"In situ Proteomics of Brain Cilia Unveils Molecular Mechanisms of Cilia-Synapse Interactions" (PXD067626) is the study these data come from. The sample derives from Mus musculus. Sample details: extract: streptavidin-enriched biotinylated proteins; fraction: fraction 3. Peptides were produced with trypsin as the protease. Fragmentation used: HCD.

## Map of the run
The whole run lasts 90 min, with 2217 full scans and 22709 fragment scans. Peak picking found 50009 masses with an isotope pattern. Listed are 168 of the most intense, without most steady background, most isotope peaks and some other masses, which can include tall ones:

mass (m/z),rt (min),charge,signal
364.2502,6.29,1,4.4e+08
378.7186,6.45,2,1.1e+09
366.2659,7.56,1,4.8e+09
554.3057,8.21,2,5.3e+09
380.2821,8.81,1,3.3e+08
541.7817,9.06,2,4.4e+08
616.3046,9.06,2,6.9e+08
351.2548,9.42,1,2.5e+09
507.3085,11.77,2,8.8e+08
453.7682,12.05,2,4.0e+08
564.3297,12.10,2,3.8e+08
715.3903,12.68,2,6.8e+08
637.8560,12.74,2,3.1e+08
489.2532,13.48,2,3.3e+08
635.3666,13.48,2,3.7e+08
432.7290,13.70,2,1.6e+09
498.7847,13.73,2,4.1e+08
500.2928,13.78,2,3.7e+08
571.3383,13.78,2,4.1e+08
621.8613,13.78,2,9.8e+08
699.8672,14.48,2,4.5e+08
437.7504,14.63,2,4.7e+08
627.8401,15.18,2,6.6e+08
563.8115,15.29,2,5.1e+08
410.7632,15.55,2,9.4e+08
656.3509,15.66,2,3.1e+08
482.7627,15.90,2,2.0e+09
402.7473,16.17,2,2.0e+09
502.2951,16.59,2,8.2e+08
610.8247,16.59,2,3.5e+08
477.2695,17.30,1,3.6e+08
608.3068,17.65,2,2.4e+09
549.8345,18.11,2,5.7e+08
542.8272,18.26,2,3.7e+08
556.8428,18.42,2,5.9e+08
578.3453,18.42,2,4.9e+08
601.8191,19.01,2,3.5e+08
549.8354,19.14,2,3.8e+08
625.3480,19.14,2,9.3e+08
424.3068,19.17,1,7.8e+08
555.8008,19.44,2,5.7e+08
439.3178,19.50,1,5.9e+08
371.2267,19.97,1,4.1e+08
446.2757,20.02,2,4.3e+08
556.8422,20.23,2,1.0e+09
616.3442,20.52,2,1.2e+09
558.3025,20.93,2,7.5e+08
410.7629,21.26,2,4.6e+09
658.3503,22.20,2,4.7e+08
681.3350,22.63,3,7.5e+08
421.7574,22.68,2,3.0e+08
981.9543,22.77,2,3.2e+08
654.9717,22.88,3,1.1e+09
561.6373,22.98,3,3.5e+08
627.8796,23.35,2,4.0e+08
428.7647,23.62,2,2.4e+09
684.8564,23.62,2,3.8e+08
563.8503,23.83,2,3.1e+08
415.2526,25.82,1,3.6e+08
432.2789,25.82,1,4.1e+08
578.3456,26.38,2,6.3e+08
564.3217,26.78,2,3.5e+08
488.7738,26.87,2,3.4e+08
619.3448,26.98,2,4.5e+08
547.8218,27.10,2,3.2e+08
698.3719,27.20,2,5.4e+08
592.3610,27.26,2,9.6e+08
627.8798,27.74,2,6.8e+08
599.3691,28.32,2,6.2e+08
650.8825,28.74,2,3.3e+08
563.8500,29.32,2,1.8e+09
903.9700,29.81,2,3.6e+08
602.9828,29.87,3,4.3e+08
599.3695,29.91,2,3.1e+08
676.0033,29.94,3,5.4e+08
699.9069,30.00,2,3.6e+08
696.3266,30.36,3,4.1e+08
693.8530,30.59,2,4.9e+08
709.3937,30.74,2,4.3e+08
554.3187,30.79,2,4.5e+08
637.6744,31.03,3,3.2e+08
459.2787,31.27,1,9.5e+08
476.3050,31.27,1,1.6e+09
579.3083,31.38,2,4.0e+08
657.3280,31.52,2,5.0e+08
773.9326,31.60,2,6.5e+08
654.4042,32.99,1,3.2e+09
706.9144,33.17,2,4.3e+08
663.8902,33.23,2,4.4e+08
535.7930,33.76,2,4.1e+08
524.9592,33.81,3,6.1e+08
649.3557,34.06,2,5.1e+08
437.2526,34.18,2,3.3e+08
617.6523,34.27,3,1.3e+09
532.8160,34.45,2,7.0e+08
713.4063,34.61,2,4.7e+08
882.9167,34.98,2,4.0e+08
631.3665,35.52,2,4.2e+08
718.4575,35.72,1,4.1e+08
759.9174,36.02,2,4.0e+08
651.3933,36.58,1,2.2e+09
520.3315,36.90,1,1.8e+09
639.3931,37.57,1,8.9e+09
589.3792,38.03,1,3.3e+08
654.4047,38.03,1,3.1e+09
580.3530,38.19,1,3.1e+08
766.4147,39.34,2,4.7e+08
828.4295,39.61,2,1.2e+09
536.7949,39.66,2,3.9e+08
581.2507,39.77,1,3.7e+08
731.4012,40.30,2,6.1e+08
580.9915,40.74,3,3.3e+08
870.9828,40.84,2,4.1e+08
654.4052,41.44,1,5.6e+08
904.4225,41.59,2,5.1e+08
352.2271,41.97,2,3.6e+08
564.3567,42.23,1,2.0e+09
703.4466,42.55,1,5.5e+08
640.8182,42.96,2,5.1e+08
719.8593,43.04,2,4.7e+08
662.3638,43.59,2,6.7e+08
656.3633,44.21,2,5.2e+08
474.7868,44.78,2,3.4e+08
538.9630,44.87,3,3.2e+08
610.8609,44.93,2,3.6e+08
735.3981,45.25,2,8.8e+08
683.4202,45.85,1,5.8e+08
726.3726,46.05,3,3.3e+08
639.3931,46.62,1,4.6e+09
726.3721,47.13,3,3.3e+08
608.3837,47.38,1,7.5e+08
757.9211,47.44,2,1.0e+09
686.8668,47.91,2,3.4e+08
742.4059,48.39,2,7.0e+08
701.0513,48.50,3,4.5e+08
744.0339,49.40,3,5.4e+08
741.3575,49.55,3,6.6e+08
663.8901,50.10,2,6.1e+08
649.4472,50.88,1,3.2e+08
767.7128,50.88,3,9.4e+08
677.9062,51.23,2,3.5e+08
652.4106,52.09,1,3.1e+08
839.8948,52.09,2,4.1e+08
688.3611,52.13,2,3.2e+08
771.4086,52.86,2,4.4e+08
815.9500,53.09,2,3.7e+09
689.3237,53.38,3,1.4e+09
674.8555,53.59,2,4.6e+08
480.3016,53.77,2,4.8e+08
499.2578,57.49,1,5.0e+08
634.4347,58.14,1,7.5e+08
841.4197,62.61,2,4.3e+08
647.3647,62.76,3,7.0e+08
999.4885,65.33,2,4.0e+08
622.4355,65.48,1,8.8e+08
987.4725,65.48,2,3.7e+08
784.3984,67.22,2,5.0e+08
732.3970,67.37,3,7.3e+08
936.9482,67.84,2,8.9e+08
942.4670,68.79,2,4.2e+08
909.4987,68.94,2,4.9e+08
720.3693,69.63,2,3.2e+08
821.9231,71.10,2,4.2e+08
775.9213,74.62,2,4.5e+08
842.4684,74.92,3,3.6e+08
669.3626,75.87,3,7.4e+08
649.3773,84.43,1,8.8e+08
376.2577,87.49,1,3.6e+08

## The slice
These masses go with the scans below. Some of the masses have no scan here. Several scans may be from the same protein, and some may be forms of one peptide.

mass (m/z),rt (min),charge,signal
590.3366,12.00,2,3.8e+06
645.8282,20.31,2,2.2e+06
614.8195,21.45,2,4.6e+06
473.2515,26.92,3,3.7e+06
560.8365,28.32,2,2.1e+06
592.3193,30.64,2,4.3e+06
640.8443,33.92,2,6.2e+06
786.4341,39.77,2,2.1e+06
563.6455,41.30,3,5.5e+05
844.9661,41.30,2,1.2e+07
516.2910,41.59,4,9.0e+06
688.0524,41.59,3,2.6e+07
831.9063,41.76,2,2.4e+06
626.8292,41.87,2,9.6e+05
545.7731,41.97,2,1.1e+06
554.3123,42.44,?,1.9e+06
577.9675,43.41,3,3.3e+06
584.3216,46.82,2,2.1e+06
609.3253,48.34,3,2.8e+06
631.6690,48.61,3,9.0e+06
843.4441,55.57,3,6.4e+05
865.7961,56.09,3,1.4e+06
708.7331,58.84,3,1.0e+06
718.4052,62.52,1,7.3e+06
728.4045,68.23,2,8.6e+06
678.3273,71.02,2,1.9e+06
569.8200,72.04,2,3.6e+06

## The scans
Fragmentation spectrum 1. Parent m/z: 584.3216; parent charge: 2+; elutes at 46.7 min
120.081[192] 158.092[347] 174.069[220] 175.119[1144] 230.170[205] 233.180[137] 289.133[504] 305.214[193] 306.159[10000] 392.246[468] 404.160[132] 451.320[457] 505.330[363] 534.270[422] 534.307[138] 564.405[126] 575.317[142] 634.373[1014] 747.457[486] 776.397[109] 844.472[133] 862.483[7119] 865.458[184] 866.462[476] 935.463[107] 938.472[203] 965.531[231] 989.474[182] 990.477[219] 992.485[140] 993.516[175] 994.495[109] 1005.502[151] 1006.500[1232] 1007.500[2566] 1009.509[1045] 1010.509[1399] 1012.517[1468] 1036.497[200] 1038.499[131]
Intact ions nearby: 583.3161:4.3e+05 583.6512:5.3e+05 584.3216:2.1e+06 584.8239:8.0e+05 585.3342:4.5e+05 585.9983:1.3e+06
Best hit: (tmtpro)-SIELDMR, 0.95
From: Biogenesis of lysosome-related organelles complex 1 subunit 1 (Bloc1s1, O55102)
Fragment matches:
mz,ion
175.12,y1
306.16,y2
534.27,y4
776.40,y6
392.25,b1
505.33,b2
634.37,b3
747.46,b4
862.48,b5
993.52,b6
158.09,y1-17
289.13,y2-17
404.16,y3-17
844.47,b5-18
965.53,a6
575.32,precursor-18(2+)
305.21,cleaved tag

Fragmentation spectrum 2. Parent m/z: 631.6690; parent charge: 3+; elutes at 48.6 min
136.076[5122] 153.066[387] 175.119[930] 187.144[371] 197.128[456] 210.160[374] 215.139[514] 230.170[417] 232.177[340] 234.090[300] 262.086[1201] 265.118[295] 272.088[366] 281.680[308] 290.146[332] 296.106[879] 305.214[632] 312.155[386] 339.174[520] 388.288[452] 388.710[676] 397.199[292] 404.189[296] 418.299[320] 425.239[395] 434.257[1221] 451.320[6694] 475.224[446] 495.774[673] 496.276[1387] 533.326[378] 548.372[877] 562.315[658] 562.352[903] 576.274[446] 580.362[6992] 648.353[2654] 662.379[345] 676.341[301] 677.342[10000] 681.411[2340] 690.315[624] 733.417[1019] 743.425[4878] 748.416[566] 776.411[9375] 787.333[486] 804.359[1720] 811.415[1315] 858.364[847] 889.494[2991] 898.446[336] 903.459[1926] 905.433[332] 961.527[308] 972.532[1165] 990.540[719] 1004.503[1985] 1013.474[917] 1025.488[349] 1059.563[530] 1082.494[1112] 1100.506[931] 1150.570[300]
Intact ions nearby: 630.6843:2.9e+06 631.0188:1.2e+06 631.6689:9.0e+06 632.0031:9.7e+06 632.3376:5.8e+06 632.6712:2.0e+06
Best hit: (tmtpro)-EQDVITC(cam)YEK(tmtpro), 0.99
From: Tetratricopeptide repeat protein 7B (Ttc7b, E9Q6P5)
Fragment matches:
mz,ion
451.32,y1
580.36,y2
743.43,y3
903.46,y4
1004.50,y5
434.26,b1
562.32,b2
677.34,b3
776.41,b4
889.49,b5
990.54,b6
1150.57,b7
562.35,y2-18
281.68,y2-18(2+)
972.53,b6-18
748.42,a4
187.14,internal-IT-28
197.13,internal-IT-18
215.14,internal-IT
234.09,internal-TC(cam)-28
262.09,internal-TC(cam)
136.08,Imm-Y
305.21,cleaved tag

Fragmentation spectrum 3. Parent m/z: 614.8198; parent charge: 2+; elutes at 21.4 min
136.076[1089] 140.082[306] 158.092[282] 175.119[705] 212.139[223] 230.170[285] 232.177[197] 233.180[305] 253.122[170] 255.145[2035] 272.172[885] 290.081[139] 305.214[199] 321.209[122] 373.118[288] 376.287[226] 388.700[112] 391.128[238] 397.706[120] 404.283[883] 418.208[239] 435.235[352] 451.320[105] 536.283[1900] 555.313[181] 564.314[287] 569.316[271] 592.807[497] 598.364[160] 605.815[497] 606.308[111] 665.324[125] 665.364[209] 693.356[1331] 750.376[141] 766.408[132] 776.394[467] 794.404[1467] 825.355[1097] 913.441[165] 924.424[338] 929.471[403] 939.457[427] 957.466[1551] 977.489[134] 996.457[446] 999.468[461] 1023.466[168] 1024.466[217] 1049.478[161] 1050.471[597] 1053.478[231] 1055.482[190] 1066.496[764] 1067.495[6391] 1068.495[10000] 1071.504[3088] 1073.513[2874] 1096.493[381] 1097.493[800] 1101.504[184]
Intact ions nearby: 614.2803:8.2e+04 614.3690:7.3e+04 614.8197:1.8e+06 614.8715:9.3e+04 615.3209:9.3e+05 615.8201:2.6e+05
Best hit: (tmtpro)-VC(cam)ETYPR, 0.99
From: Phosphatidylinositol-3,5-bisphosphate 3-phosphatase MTMR6 (Mtmr6, Q8VE11)
Fragment matches:
mz,ion
175.12,y1
272.17,y2
435.24,y3
536.28,y4
665.32,y5
825.36,y6
404.28,b1
564.31,b2
693.36,b3
794.40,b4
957.47,b5
158.09,y1-17
255.15,y2-17
418.21,y3-17
776.39,b4-18
939.46,b5-18
376.29,a1
665.36,a3
766.41,a4
929.47,a5
605.82,precursor-18(2+)
606.31,precursor-17(2+)
373.12,internal-C(cam)ET-18
391.13,internal-C(cam)ET
136.08,Imm-Y
305.21,cleaved tag

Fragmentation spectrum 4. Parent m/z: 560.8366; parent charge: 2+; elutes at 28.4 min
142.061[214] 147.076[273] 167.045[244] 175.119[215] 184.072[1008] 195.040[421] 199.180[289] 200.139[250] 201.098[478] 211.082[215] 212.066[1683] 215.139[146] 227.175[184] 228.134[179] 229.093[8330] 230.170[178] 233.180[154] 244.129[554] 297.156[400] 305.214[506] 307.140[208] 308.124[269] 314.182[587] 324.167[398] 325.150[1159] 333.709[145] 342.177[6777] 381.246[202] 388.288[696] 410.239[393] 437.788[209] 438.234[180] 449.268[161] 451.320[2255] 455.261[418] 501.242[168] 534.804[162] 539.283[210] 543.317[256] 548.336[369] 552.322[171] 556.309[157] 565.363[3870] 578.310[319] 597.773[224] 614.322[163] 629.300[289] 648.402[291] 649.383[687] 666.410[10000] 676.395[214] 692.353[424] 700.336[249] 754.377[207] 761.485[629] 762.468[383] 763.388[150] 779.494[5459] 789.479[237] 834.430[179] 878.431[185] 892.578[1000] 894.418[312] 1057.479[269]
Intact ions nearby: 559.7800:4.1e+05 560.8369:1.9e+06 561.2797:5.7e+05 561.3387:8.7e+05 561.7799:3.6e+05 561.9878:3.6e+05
Best hit: NNLLTNK(tmtpro), 0.99
From: Guanine deaminase (Gda, Q9R111)
Fragment matches:
mz,ion
451.32,y1
565.36,y2
666.41,y3
779.49,y4
892.58,y5
229.09,b2
342.18,b3
455.26,b4
556.31,b5
548.34,y2-17
648.40,y3-18
649.38,y3-17
761.49,y4-18
762.47,y4-17
381.25,y4-18(2+)
437.79,y5-18(2+)
211.08,b2-18
212.07,b2-17
324.17,b3-18
325.15,b3-17
438.23,b4-17
539.28,b5-17
201.10,a2
314.18,a3
552.32,precursor-17(2+)
199.18,internal-LL-28
200.14,internal-NL-28
215.14,internal-LT
227.18,internal-LL
228.13,internal-NL
305.21,cleaved tag

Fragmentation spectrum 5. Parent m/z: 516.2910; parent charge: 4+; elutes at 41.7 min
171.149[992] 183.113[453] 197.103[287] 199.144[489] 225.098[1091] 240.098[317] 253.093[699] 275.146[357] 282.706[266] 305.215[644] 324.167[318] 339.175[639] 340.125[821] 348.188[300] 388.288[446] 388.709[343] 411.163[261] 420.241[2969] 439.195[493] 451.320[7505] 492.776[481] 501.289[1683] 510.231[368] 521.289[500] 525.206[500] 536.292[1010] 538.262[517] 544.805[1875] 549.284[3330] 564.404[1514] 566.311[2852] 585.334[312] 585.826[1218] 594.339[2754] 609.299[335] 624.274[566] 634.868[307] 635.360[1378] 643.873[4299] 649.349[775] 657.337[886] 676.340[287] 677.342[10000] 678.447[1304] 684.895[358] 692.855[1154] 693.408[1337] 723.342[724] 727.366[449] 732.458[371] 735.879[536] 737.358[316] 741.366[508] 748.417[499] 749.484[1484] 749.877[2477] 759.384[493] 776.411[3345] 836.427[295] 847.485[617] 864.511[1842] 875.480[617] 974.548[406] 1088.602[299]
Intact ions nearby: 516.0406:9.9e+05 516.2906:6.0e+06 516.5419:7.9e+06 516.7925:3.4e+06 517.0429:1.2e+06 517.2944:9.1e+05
Best hit: (tmtpro)-DEQVVVSHDANLK(tmtpro), 0.99
From: Lysophospholipase D GDPD1 (Gdpd1, Q9CRY7)
Fragment matches:
mz,ion
451.32,y1
564.40,y2
282.71,y2(2+)
678.45,y3
749.48,y4
864.51,y5
501.29,y6(2+)
1088.60,y7
544.81,y7(2+)
594.34,y8(2+)
643.87,y9(2+)
693.41,y10(2+)
420.24,b1
549.28,b2
677.34,b3
776.41,b4
875.48,b5
974.55,b6
657.34,b9(2+)
692.86,b10(2+)
749.88,b11(2+)
732.46,y4-17
847.49,y5-17
492.78,y6-17(2+)
536.29,y7-17(2+)
585.33,y8-18(2+)
585.83,y8-17(2+)
634.87,y9-18(2+)
635.36,y9-17(2+)
684.90,y10-17(2+)
759.38,b4-17
741.37,b11-17(2+)
521.29,a2
649.35,a3
748.42,a4
171.15,internal-VV-28
197.10,internal-SH-28
199.14,internal-VV
225.10,internal-SH
253.09,internal-HD
324.17,internal-VSH
340.13,internal-SHD
411.16,internal-SHDA
439.20,internal-VSHD
305.22,cleaved tag

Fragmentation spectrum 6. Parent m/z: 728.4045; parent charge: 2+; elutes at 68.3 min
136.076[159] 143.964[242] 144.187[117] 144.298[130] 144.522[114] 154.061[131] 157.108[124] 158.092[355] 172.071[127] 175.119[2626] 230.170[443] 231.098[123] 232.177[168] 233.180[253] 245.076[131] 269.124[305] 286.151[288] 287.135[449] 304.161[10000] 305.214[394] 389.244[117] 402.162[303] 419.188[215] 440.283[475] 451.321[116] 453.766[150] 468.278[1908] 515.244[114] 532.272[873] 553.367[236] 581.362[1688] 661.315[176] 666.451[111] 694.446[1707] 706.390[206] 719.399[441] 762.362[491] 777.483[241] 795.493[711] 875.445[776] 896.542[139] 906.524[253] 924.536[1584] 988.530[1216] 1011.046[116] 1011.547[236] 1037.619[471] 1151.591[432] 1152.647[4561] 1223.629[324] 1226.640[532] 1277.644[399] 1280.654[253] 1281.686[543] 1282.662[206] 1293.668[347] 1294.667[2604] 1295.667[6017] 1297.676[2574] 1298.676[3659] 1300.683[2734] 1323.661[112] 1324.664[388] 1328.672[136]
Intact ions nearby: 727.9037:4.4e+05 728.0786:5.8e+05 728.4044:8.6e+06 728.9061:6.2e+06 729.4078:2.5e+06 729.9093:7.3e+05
Best hit: none found

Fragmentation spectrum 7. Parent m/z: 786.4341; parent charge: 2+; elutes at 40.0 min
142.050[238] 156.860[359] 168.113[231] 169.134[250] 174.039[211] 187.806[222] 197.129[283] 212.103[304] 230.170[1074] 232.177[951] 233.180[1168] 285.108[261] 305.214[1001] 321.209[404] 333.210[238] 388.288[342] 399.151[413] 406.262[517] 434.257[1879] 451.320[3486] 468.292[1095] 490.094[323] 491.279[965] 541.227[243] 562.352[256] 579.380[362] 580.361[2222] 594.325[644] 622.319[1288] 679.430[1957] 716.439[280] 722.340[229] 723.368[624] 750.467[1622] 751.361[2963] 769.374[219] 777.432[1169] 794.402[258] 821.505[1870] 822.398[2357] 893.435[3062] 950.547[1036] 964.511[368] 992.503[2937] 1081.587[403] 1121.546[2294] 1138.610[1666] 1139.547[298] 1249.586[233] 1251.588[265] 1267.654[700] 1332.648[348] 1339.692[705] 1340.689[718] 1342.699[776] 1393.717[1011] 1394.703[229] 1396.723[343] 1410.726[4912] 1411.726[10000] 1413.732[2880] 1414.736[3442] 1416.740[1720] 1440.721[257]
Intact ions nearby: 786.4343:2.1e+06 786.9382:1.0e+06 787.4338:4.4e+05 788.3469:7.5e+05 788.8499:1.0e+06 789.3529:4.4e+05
Best hit: (tmtpro)-EGMEAAVEK(tmtpro), 0.99
From: 5'-3' exoribonuclease 2 (Xrn2, Q9DBR1)
Fragment matches:
mz,ion
451.32,y1
580.36,y2
679.43,y3
750.47,y4
821.51,y5
950.55,y6
1081.59,y7
1138.61,y8
434.26,b1
491.28,b2
622.32,b3
751.36,b4
822.40,b5
893.44,b6
992.50,b7
1121.55,b8
562.35,y2-18
406.26,a1
594.33,a3
723.37,a4
794.40,a5
964.51,a7
777.43,precursor-18(2+)
305.21,cleaved tag

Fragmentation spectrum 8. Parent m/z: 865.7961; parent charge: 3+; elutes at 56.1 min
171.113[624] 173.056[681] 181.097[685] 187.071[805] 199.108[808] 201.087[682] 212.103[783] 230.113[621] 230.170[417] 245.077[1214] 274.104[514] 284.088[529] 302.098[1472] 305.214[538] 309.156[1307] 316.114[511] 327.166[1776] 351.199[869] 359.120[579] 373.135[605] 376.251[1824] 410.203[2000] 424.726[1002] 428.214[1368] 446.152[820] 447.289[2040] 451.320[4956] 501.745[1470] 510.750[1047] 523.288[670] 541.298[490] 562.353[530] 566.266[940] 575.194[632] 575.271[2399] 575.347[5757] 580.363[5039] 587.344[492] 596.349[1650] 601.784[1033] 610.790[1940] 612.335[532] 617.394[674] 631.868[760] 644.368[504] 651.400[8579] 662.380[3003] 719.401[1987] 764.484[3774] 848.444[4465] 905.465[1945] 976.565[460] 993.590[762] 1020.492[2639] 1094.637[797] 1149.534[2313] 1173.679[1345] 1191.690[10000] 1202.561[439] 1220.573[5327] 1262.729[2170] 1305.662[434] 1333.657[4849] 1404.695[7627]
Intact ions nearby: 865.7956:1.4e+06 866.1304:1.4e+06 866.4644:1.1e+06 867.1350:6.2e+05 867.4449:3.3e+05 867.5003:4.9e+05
Best hit: (tmtpro)-AAQSGEGDEALAPTQTLAEK(tmtpro), 0.99
From: STE20-like serine/threonine-protein kinase (Slk, O54988)
Fragment matches:
mz,ion
451.32,y1
580.36,y2
651.40,y3
764.48,y4
993.59,y6
1094.64,y7
1191.69,y8
596.35,y8(2+)
1262.73,y9
631.87,y9(2+)
376.25,b1
447.29,b2
575.35,b3
662.38,b4
719.40,b5
848.44,b6
905.47,b7
1020.49,b8
1149.53,b9
1220.57,b10
1333.66,b11
1404.70,b12
562.35,y2-18
976.57,y6-17
1173.68,y8-18
587.34,y8-18(2+)
644.37,b4-18
1202.56,b10-18
1305.66,a11
171.11,internal-PT-28
173.06,internal-GD
181.10,internal-PT-18
187.07,internal-GE
199.11,internal-PT
201.09,internal-EA
212.10,internal-TQ-18
230.11,internal-TQ
245.08,internal-DE
274.10,internal-SGE
284.09,internal-EGD-18
302.10,internal-EGD
309.16,internal-PTQ-18
316.11,internal-DEA
327.17,internal-PTQ
359.12,internal-GEGD
373.14,internal-GDEA
428.21,internal-PTQT
541.30,internal-PTQTL
612.34,internal-PTQTLA
305.21,cleaved tag

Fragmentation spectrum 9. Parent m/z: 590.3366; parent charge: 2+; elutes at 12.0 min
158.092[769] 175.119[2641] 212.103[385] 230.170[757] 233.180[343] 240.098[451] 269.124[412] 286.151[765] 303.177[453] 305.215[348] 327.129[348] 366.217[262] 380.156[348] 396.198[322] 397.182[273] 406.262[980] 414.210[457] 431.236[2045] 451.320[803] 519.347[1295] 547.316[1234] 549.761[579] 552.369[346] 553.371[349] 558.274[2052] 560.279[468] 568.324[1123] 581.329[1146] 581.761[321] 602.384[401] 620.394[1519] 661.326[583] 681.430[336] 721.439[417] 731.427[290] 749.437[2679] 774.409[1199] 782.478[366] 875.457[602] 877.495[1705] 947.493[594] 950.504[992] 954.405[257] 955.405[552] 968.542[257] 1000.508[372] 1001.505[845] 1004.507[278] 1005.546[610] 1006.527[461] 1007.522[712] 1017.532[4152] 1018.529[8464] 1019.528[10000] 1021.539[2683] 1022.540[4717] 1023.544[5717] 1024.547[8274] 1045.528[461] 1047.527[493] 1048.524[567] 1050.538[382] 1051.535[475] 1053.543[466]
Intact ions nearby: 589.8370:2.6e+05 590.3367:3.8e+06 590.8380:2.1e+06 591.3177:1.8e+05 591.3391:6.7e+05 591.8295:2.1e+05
Best hit: (tmtpro)-TITEQQR, 0.50; (tmtpro)-TLTEQQR, 0.50
Mass alone cannot separate the I and L versions.
From: Regulator of nonsense transcripts 2 (Upf2, A2AT37) (or a close relative)
Fragment matches for the leading candidate:
mz,ion
175.12,y1
303.18,y2
431.24,y3
560.28,y4
661.33,y5
774.41,y6
406.26,b1
519.35,b2
620.39,b3
749.44,b4
877.50,b5
1005.55,b6
158.09,y1-17
286.15,y2-17
414.21,y3-17
602.38,b3-18
731.43,b4-18
721.44,a4
581.33,precursor-18(2+)
305.22,cleaved tag

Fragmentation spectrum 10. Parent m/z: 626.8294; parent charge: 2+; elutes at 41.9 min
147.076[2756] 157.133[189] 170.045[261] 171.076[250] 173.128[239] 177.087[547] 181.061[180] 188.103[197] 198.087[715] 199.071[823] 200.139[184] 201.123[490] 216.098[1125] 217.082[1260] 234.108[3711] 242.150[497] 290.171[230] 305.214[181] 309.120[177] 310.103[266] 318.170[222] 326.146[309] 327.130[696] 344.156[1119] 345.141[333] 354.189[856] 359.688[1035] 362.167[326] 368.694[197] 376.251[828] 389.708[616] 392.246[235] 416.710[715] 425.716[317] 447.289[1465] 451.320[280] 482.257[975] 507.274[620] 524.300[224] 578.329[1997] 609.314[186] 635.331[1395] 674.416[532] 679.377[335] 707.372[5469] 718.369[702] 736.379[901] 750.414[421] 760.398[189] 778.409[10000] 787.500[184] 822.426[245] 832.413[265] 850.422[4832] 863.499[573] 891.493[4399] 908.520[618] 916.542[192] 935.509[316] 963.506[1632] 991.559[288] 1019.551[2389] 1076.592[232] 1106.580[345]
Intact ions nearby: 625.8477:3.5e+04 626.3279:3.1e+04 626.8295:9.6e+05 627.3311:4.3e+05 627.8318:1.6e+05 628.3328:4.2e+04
Best hit: (tmtpro)-AAMEALQSQ, 0.99
From: Septin-8 (Septin8, Q8CHH9)
Fragment matches:
mz,ion
147.08,y1
234.11,y2
362.17,y3
376.25,b1
447.29,b2
578.33,b3
707.37,b4
778.41,b5
891.49,b6
1019.55,b7
1106.58,b8
216.10,y2-18
217.08,y2-17
344.16,y3-18
345.14,y3-17
760.40,b5-18
679.38,a4
750.41,a5
863.50,a6
991.56,a7
242.15,internal-LQ
305.21,cleaved tag

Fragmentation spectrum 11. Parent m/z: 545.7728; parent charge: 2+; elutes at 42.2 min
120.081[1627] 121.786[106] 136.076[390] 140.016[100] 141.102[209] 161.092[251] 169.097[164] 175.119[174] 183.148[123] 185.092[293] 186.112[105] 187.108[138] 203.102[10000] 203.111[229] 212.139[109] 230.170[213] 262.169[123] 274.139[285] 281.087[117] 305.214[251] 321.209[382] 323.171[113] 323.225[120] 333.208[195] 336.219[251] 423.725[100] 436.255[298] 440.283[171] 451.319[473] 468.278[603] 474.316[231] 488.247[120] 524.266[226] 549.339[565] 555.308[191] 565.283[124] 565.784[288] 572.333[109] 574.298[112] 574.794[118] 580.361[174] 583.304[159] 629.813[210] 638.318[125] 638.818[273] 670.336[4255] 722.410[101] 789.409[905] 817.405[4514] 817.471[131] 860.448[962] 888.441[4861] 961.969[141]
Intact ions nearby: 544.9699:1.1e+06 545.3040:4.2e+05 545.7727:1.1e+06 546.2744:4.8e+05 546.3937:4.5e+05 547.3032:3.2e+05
Best hit: (tmtpro)-YSDFAPS, 0.90
From: Regulator of nonsense transcripts 2 (Upf2, A2AT37)
Fragment matches:
mz,ion
203.10,y2
274.14,y3
468.28,b1
555.31,b2
670.34,b3
817.41,b4
888.44,b5
185.09,y2-18
440.28,a1
789.41,a4
860.45,a5
141.10,internal-AP-28
169.10,internal-AP
120.08,Imm-F
136.08,Imm-Y
305.21,cleaved tag

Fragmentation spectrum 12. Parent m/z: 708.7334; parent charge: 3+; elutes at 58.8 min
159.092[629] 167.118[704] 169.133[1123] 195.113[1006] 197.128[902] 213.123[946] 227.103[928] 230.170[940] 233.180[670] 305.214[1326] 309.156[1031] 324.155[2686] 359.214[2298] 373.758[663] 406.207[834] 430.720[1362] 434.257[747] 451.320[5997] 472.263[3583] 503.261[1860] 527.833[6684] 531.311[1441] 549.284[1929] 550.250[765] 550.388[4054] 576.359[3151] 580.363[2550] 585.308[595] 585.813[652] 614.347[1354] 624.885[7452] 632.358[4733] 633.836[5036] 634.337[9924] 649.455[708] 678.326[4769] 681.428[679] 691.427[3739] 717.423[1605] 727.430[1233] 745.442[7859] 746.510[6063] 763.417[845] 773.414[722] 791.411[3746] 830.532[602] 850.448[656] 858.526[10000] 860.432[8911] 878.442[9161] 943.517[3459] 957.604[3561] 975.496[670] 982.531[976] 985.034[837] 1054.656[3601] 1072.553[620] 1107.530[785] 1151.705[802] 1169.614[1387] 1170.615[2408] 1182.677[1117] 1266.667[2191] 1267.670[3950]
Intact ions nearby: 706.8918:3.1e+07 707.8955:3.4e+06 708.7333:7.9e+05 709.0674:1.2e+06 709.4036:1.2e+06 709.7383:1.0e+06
Best hit: (tmtpro)-PETILPPEPEHEK(tmtpro), 0.99
From: STE20-like serine/threonine-protein kinase (Slk, O54988)
Fragment matches:
mz,ion
451.32,y1
580.36,y2
717.42,y3
359.21,y3(2+)
943.52,y5
472.26,y5(2+)
1072.55,y6
1169.61,y7
585.31,y7(2+)
1266.67,y8
633.84,y8(2+)
531.31,b2
632.36,b3
745.44,b4
858.53,b5
614.35,b3-18
727.43,b4-18
830.53,a5
324.16,internal-PPE
550.25,internal-PPEPE
305.21,cleaved tag
585.81,y7(2+) M+1

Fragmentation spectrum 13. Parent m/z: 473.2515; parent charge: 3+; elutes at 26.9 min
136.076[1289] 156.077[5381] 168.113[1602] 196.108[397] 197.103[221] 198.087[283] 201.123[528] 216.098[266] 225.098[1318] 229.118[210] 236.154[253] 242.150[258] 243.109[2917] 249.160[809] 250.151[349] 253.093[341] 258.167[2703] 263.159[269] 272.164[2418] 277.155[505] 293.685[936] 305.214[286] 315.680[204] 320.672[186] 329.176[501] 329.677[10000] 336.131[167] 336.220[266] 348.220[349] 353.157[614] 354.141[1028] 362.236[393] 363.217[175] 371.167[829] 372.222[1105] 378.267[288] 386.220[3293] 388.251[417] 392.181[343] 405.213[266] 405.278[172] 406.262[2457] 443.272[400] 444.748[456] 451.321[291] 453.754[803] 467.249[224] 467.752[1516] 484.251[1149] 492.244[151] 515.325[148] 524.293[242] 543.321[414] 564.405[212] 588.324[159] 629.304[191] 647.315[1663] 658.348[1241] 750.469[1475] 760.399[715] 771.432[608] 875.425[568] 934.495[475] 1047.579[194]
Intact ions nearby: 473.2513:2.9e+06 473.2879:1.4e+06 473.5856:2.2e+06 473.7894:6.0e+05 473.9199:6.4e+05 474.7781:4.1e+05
Best hit: (tmtpro)-THDLYIQSH, 0.99
From: Guanine deaminase (Gda, Q9R111)
Fragment matches:
mz,ion
156.08,y1
243.11,y2
371.17,y3
484.25,y4
647.32,y5
760.40,y6
875.43,y7
406.26,b1
543.32,b2
272.16,b2(2+)
658.35,b3
329.68,b3(2+)
771.43,b4
386.22,b4(2+)
934.50,b5
467.75,b5(2+)
1047.58,b6
524.29,b6(2+)
588.32,b7(2+)
225.10,y2-18
353.16,y3-18
354.14,y3-17
629.30,y5-18
263.16,b2-18(2+)
320.67,b3-18(2+)
378.27,a1
515.33,a2
467.25,precursor-18(3+)
198.09,internal-QS-18
201.12,internal-DL-28
216.10,internal-QS
229.12,internal-DL
242.15,internal-IQ
249.16,internal-LY-28
253.09,internal-HD
277.16,internal-LY
392.18,internal-DLY
405.21,internal-YIQ
492.24,internal-YIQS
136.08,Imm-Y
305.21,cleaved tag

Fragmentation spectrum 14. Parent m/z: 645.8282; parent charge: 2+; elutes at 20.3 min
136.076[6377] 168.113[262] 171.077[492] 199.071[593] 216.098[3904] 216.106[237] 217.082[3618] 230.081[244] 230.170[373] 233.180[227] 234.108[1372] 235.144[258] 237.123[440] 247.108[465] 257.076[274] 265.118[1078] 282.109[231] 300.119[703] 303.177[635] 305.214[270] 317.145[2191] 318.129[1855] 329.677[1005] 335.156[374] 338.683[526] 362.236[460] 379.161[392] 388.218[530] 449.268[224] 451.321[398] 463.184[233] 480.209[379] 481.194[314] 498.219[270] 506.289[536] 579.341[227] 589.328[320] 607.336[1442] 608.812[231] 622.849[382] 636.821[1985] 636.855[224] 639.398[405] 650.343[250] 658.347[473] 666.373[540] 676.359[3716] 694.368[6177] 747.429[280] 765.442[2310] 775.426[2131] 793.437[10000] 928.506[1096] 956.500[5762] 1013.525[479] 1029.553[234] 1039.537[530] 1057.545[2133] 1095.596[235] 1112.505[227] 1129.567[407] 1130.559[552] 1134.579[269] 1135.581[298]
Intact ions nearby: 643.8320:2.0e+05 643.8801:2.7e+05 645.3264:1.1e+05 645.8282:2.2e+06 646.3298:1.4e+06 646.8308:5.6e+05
Best hit: (tmtpro)-GSGTSVYTNT, 0.99
From: 5'-3' exoribonuclease 2 (Xrn2, Q9DBR1)
Fragment matches:
mz,ion
234.11,y2
335.16,y3
498.22,y4
362.24,b1
449.27,b2
506.29,b3
607.34,b4
694.37,b5
793.44,b6
956.50,b7
1057.55,b8
216.10,y2-18
217.08,y2-17
317.15,y3-18
318.13,y3-17
480.21,y4-18
481.19,y4-17
589.33,b4-18
676.36,b5-18
775.43,b6-18
1039.54,b8-18
579.34,a4
666.37,a5
765.44,a6
928.51,a7
1029.55,a8
636.82,precursor-18(2+)
237.12,internal-YT-28
247.11,internal-YT-18
265.12,internal-YT
379.16,internal-YTN
136.08,Imm-Y
305.21,cleaved tag

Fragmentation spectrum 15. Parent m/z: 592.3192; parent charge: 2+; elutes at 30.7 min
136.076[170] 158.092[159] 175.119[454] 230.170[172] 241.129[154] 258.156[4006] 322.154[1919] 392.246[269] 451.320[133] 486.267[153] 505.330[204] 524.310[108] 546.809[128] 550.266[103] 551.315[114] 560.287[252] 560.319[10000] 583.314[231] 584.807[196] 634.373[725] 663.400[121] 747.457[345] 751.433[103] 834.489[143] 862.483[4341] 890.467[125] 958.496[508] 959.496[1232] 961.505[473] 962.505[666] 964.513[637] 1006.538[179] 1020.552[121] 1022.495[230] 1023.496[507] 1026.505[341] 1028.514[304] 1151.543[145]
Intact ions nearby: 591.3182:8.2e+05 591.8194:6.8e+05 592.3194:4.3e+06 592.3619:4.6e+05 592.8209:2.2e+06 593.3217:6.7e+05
Against scan 1, this peptide measures about 16.00 Da heavier. Shared peaks include that scan's b1, b2, b3, b4, b5 and y1. Shifted by that mass: scan 1's y2 to 322.15, y4 to 550.27.
Best hit: (tmtpro)-SIELDM(ox)R, 0.99
From: Biogenesis of lysosome-related organelles complex 1 subunit 1 (Bloc1s1, O55102)
Fragment matches:
mz,ion
175.12,y1
322.15,y2
550.27,y4
392.25,b1
505.33,b2
634.37,b3
747.46,b4
862.48,b5
158.09,y1-17
258.16,y2-64
486.27,y4-64
834.49,a5
560.32,precursor-64(2+)
583.31,precursor-18(2+)

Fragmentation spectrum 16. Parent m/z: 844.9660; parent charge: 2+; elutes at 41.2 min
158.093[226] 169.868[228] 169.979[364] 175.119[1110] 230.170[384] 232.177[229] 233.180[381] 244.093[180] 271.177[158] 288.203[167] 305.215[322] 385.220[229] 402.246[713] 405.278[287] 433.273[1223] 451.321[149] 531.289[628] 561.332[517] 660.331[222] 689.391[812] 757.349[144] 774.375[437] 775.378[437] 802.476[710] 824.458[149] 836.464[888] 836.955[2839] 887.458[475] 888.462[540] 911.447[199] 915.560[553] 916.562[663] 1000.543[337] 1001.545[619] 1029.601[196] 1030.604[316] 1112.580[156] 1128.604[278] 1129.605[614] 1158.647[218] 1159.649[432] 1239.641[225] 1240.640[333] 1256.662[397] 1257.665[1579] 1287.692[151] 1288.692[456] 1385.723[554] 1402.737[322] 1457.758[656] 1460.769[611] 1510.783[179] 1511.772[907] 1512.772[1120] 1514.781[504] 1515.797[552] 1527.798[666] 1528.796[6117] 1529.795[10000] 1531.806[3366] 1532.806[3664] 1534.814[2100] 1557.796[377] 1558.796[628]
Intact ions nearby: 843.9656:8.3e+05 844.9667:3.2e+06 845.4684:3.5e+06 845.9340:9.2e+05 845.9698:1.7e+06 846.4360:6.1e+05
Best hit: (tmtpro)-QQQLLNEENLR, 0.99
From: ATPase family AAA domain-containing protein 3A (Atad3a, Q925I1)
Fragment matches:
mz,ion
175.12,y1
288.20,y2
402.25,y3
531.29,y4
660.33,y5
774.38,y6
887.46,y7
1000.54,y8
1128.60,y9
1256.66,y10
433.27,b1
561.33,b2
689.39,b3
802.48,b4
915.56,b5
1029.60,b6
1158.65,b7
1287.69,b8
158.09,y1-17
271.18,y2-17
385.22,y3-17
757.35,y6-17
1239.64,y10-17
405.28,a1
305.22,cleaved tag
775.38,y6 M+1
1240.64,y10-17 M+1

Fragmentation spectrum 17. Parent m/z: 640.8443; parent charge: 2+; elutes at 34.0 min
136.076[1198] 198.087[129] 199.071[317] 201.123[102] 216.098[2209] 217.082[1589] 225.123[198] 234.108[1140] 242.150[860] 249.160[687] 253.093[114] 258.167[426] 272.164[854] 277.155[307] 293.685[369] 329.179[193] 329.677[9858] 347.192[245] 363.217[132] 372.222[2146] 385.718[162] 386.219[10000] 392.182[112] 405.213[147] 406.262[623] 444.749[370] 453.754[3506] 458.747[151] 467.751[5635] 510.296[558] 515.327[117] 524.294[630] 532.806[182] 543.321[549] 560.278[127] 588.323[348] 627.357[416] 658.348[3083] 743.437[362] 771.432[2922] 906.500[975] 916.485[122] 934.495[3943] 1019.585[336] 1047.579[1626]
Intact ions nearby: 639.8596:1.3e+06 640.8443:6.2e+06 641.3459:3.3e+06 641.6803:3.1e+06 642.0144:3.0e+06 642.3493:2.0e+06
Relative to scan 13, the neutral mass is about 137.06 Da lighter. Recurring here: scan 13's b3, b4, b4(2+), b5, b5(2+), b6, b6(2+) and b7(2+). Moved by the same mass: that scan's y3 to 234.11 (y2 here), y4 to 347.19 (y3 here).
Best hit: (tmtpro)-THDLYIQS, 0.99
From: Guanine deaminase (Gda, Q9R111)
Fragment matches:
mz,ion
234.11,y2
347.19,y3
406.26,b1
543.32,b2
658.35,b3
771.43,b4
386.22,b4(2+)
934.50,b5
467.75,b5(2+)
1047.58,b6
524.29,b6(2+)
588.32,b7(2+)
216.10,y2-18
217.08,y2-17
329.18,y3-18
916.49,b5-18
458.75,b5-18(2+)
515.33,a2
743.44,a4
906.50,a5
1019.59,a6
242.15,internal-IQ
249.16,internal-LY-28
253.09,internal-HD
277.16,internal-LY
392.18,internal-DLY
405.21,internal-YIQ
136.08,Imm-Y

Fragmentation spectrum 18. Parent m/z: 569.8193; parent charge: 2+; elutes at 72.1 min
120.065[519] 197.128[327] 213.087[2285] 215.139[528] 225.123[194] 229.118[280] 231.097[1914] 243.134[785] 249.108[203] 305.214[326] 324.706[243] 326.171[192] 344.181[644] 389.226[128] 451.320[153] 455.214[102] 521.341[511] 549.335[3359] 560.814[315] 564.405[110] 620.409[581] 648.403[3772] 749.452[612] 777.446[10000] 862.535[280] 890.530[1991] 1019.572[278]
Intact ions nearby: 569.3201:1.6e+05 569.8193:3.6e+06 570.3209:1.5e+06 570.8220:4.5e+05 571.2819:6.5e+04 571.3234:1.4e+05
Best hit: (tmtpro)-PFVELET, 0.98
From: D-dopachrome decarboxylase (Ddt, O35215)
Fragment matches:
mz,ion
120.07,y1
249.11,y2
549.34,b2
648.40,b3
777.45,b4
890.53,b5
1019.57,b6
231.10,y2-18
344.18,y3-18
521.34,a2
620.41,a3
749.45,a4
862.54,a5
560.81,precursor-18(2+)
215.14,internal-EL-28
225.12,internal-EL-18
229.12,internal-VE
243.13,internal-EL
305.21,cleaved tag

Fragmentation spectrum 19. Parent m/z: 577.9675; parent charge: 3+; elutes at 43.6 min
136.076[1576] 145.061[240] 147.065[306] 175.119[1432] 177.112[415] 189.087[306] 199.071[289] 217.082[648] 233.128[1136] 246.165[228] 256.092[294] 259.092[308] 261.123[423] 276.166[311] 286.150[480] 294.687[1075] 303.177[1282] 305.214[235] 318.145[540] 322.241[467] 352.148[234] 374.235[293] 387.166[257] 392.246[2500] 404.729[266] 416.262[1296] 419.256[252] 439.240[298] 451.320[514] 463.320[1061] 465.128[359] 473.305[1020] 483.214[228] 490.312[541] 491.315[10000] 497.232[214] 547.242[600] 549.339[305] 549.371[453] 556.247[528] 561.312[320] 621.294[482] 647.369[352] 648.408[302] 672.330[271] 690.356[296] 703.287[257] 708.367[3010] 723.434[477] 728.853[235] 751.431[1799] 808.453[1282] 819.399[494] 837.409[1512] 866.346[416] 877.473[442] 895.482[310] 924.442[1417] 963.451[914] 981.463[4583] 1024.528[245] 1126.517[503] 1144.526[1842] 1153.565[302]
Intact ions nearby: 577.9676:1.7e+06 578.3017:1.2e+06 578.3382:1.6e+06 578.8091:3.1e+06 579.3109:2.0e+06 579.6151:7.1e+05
Best hit: (tmtpro)-SVPYGSEEYLQR, 0.99
From: AarF domain-containing protein kinase 1 (Adck1, Q9D0L4)
Fragment matches:
mz,ion
175.12,y1
303.18,y2
416.26,y3
708.37,y5
837.41,y6
924.44,y7
981.46,y8
1144.53,y9
621.29,y10(2+)
392.25,b1
491.32,b2
751.43,b4
808.45,b5
895.48,b6
1024.53,b7
1153.57,b8
286.15,y2-17
561.31,y4-18
690.36,y5-18
819.40,y6-18
963.45,y8-18
1126.52,y9-18
473.31,b2-18
877.47,b6-18
463.32,a2
723.43,a4
145.06,internal-GS
189.09,internal-SE-28
199.07,internal-SE-18
217.08,internal-SE
233.13,internal-PY-28
259.09,internal-EE
261.12,internal-PY
318.15,internal-PYG
136.08,Imm-Y
305.21,cleaved tag

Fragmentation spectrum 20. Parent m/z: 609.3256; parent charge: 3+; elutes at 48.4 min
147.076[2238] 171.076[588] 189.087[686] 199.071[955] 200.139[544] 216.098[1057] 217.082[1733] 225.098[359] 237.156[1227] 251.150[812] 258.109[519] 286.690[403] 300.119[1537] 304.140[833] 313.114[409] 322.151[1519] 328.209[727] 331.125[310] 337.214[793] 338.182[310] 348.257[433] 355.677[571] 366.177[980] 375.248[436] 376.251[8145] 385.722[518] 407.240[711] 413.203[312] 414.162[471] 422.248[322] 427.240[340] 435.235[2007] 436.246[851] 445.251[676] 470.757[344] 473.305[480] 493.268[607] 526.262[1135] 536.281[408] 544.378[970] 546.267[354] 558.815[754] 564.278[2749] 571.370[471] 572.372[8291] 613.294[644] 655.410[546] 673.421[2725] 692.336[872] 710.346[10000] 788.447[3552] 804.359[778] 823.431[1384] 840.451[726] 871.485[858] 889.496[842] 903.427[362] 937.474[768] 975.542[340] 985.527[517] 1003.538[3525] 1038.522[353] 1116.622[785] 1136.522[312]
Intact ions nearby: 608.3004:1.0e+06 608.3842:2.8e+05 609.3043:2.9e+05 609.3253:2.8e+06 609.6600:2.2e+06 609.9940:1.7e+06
Best hit: unknown

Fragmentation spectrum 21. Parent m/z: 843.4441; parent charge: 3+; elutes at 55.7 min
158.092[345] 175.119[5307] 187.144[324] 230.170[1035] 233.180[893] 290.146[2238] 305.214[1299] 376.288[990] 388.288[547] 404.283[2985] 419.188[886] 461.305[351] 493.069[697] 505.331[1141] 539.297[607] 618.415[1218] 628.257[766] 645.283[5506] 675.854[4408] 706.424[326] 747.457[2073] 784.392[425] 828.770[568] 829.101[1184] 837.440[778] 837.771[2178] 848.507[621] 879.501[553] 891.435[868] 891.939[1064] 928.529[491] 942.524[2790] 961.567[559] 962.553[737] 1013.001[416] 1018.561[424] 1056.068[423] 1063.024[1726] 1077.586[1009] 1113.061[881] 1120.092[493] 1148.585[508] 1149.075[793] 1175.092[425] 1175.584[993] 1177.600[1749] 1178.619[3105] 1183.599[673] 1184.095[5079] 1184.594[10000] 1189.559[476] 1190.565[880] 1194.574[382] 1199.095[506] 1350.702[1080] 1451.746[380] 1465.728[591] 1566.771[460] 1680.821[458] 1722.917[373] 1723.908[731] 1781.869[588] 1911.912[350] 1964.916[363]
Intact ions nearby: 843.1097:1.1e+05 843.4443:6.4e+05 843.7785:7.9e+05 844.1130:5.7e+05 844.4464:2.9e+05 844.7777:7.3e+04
Best hit: (tmtpro)-VTLETNTDC(cam)LK(tmtpro)PEEDR, 0.99
From: STE20-like serine/threonine-protein kinase (Slk, O54988)
Fragment matches:
mz,ion
175.12,y1
290.15,y2
419.19,y3
645.28,y5
1077.59,y6
539.30,y6(2+)
1350.70,y8
675.85,y8(2+)
1465.73,y9
1566.77,y10
1680.82,y11
1781.87,y12
891.44,y12(2+)
1063.02,y15(2+)
404.28,b1
505.33,b2
618.42,b3
747.46,b4
848.51,b5
962.55,b6
1178.62,b8
1451.75,b10
942.52,b11(2+)
1120.09,b14(2+)
1177.60,b15(2+)
158.09,y1-17
628.26,y5-17
376.29,a1
837.44,precursor-18(3+)
837.77,precursor-17(3+)
706.42,internal-C(cam)LK(tmtpro)
305.21,cleaved tag
891.94,y12(2+) M+1

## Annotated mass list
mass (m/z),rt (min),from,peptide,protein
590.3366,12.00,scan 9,(tmtpro)-TITEQQR (I or L uncertain),Upf2 (or a close relative)
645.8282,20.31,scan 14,(tmtpro)-GSGTSVYTNT,Xrn2
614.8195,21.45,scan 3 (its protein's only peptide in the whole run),(tmtpro)-VC(cam)ETYPR,Mtmr6 (rests on one peptide)
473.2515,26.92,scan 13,(tmtpro)-THDLYIQSH,Gda
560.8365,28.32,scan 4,NNLLTNK(tmtpro),Gda
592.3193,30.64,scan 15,(tmtpro)-SIELDM(ox)R,Bloc1s1
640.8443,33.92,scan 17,(tmtpro)-THDLYIQS,Gda
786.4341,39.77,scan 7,(tmtpro)-EGMEAAVEK(tmtpro),Xrn2
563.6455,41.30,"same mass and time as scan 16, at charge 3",(tmtpro)-QQQLLNEENLR,Atad3a
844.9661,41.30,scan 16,(tmtpro)-QQQLLNEENLR,Atad3a
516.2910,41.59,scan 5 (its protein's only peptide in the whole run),(tmtpro)-DEQVVVSHDANLK(tmtpro),Gdpd1 (rests on one peptide)
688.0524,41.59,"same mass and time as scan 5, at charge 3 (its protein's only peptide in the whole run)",(tmtpro)-DEQVVVSHDANLK(tmtpro),Gdpd1 (rests on one peptide)
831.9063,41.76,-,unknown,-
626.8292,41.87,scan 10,(tmtpro)-AAMEALQSQ,Septin8
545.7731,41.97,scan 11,(tmtpro)-YSDFAPS,Upf2
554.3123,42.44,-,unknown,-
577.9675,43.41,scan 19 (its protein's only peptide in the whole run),(tmtpro)-SVPYGSEEYLQR,Adck1 (rests on one peptide)
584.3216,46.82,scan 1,(tmtpro)-SIELDMR,Bloc1s1
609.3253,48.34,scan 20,unknown,-
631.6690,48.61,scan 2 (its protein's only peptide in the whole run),(tmtpro)-EQDVITC(cam)YEK(tmtpro),Ttc7b (rests on one peptide)
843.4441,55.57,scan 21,(tmtpro)-VTLETNTDC(cam)LK(tmtpro)PEEDR,Slk
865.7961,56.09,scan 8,(tmtpro)-AAQSGEGDEALAPTQTLAEK(tmtpro),Slk
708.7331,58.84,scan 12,(tmtpro)-PETILPPEPEHEK(tmtpro),Slk
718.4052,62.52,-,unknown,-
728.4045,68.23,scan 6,unknown,-
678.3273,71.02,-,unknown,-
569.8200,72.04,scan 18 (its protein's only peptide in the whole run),(tmtpro)-PFVELET,Ddt (rests on one peptide)

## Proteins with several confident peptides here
- Scans 4, 13 and 17: 3 peptides of Guanine deaminase (Gda, Q9R111). These scans cover residues 232-240 and 268-274 of its 454 residues.
- Scans 7 and 14: 2 peptides of 5'-3' exoribonuclease 2 (Xrn2, Q9DBR1). These scans cover residues 124-132 and 825-834 of its 951 residues.
- Scans 8, 12 and 21: 3 peptides of STE20-like serine/threonine-protein kinase (Slk, O54988). These scans cover residues 454-469, 563-582 and 730-742 of its 1233 residues.
- Scans 9 and 11: 2 peptides of Regulator of nonsense transcripts 2 (Upf2, A2AT37). These scans cover residues 179-185 and 232-238 of its 1269 residues. 1 of the peptides could also come from a close relative.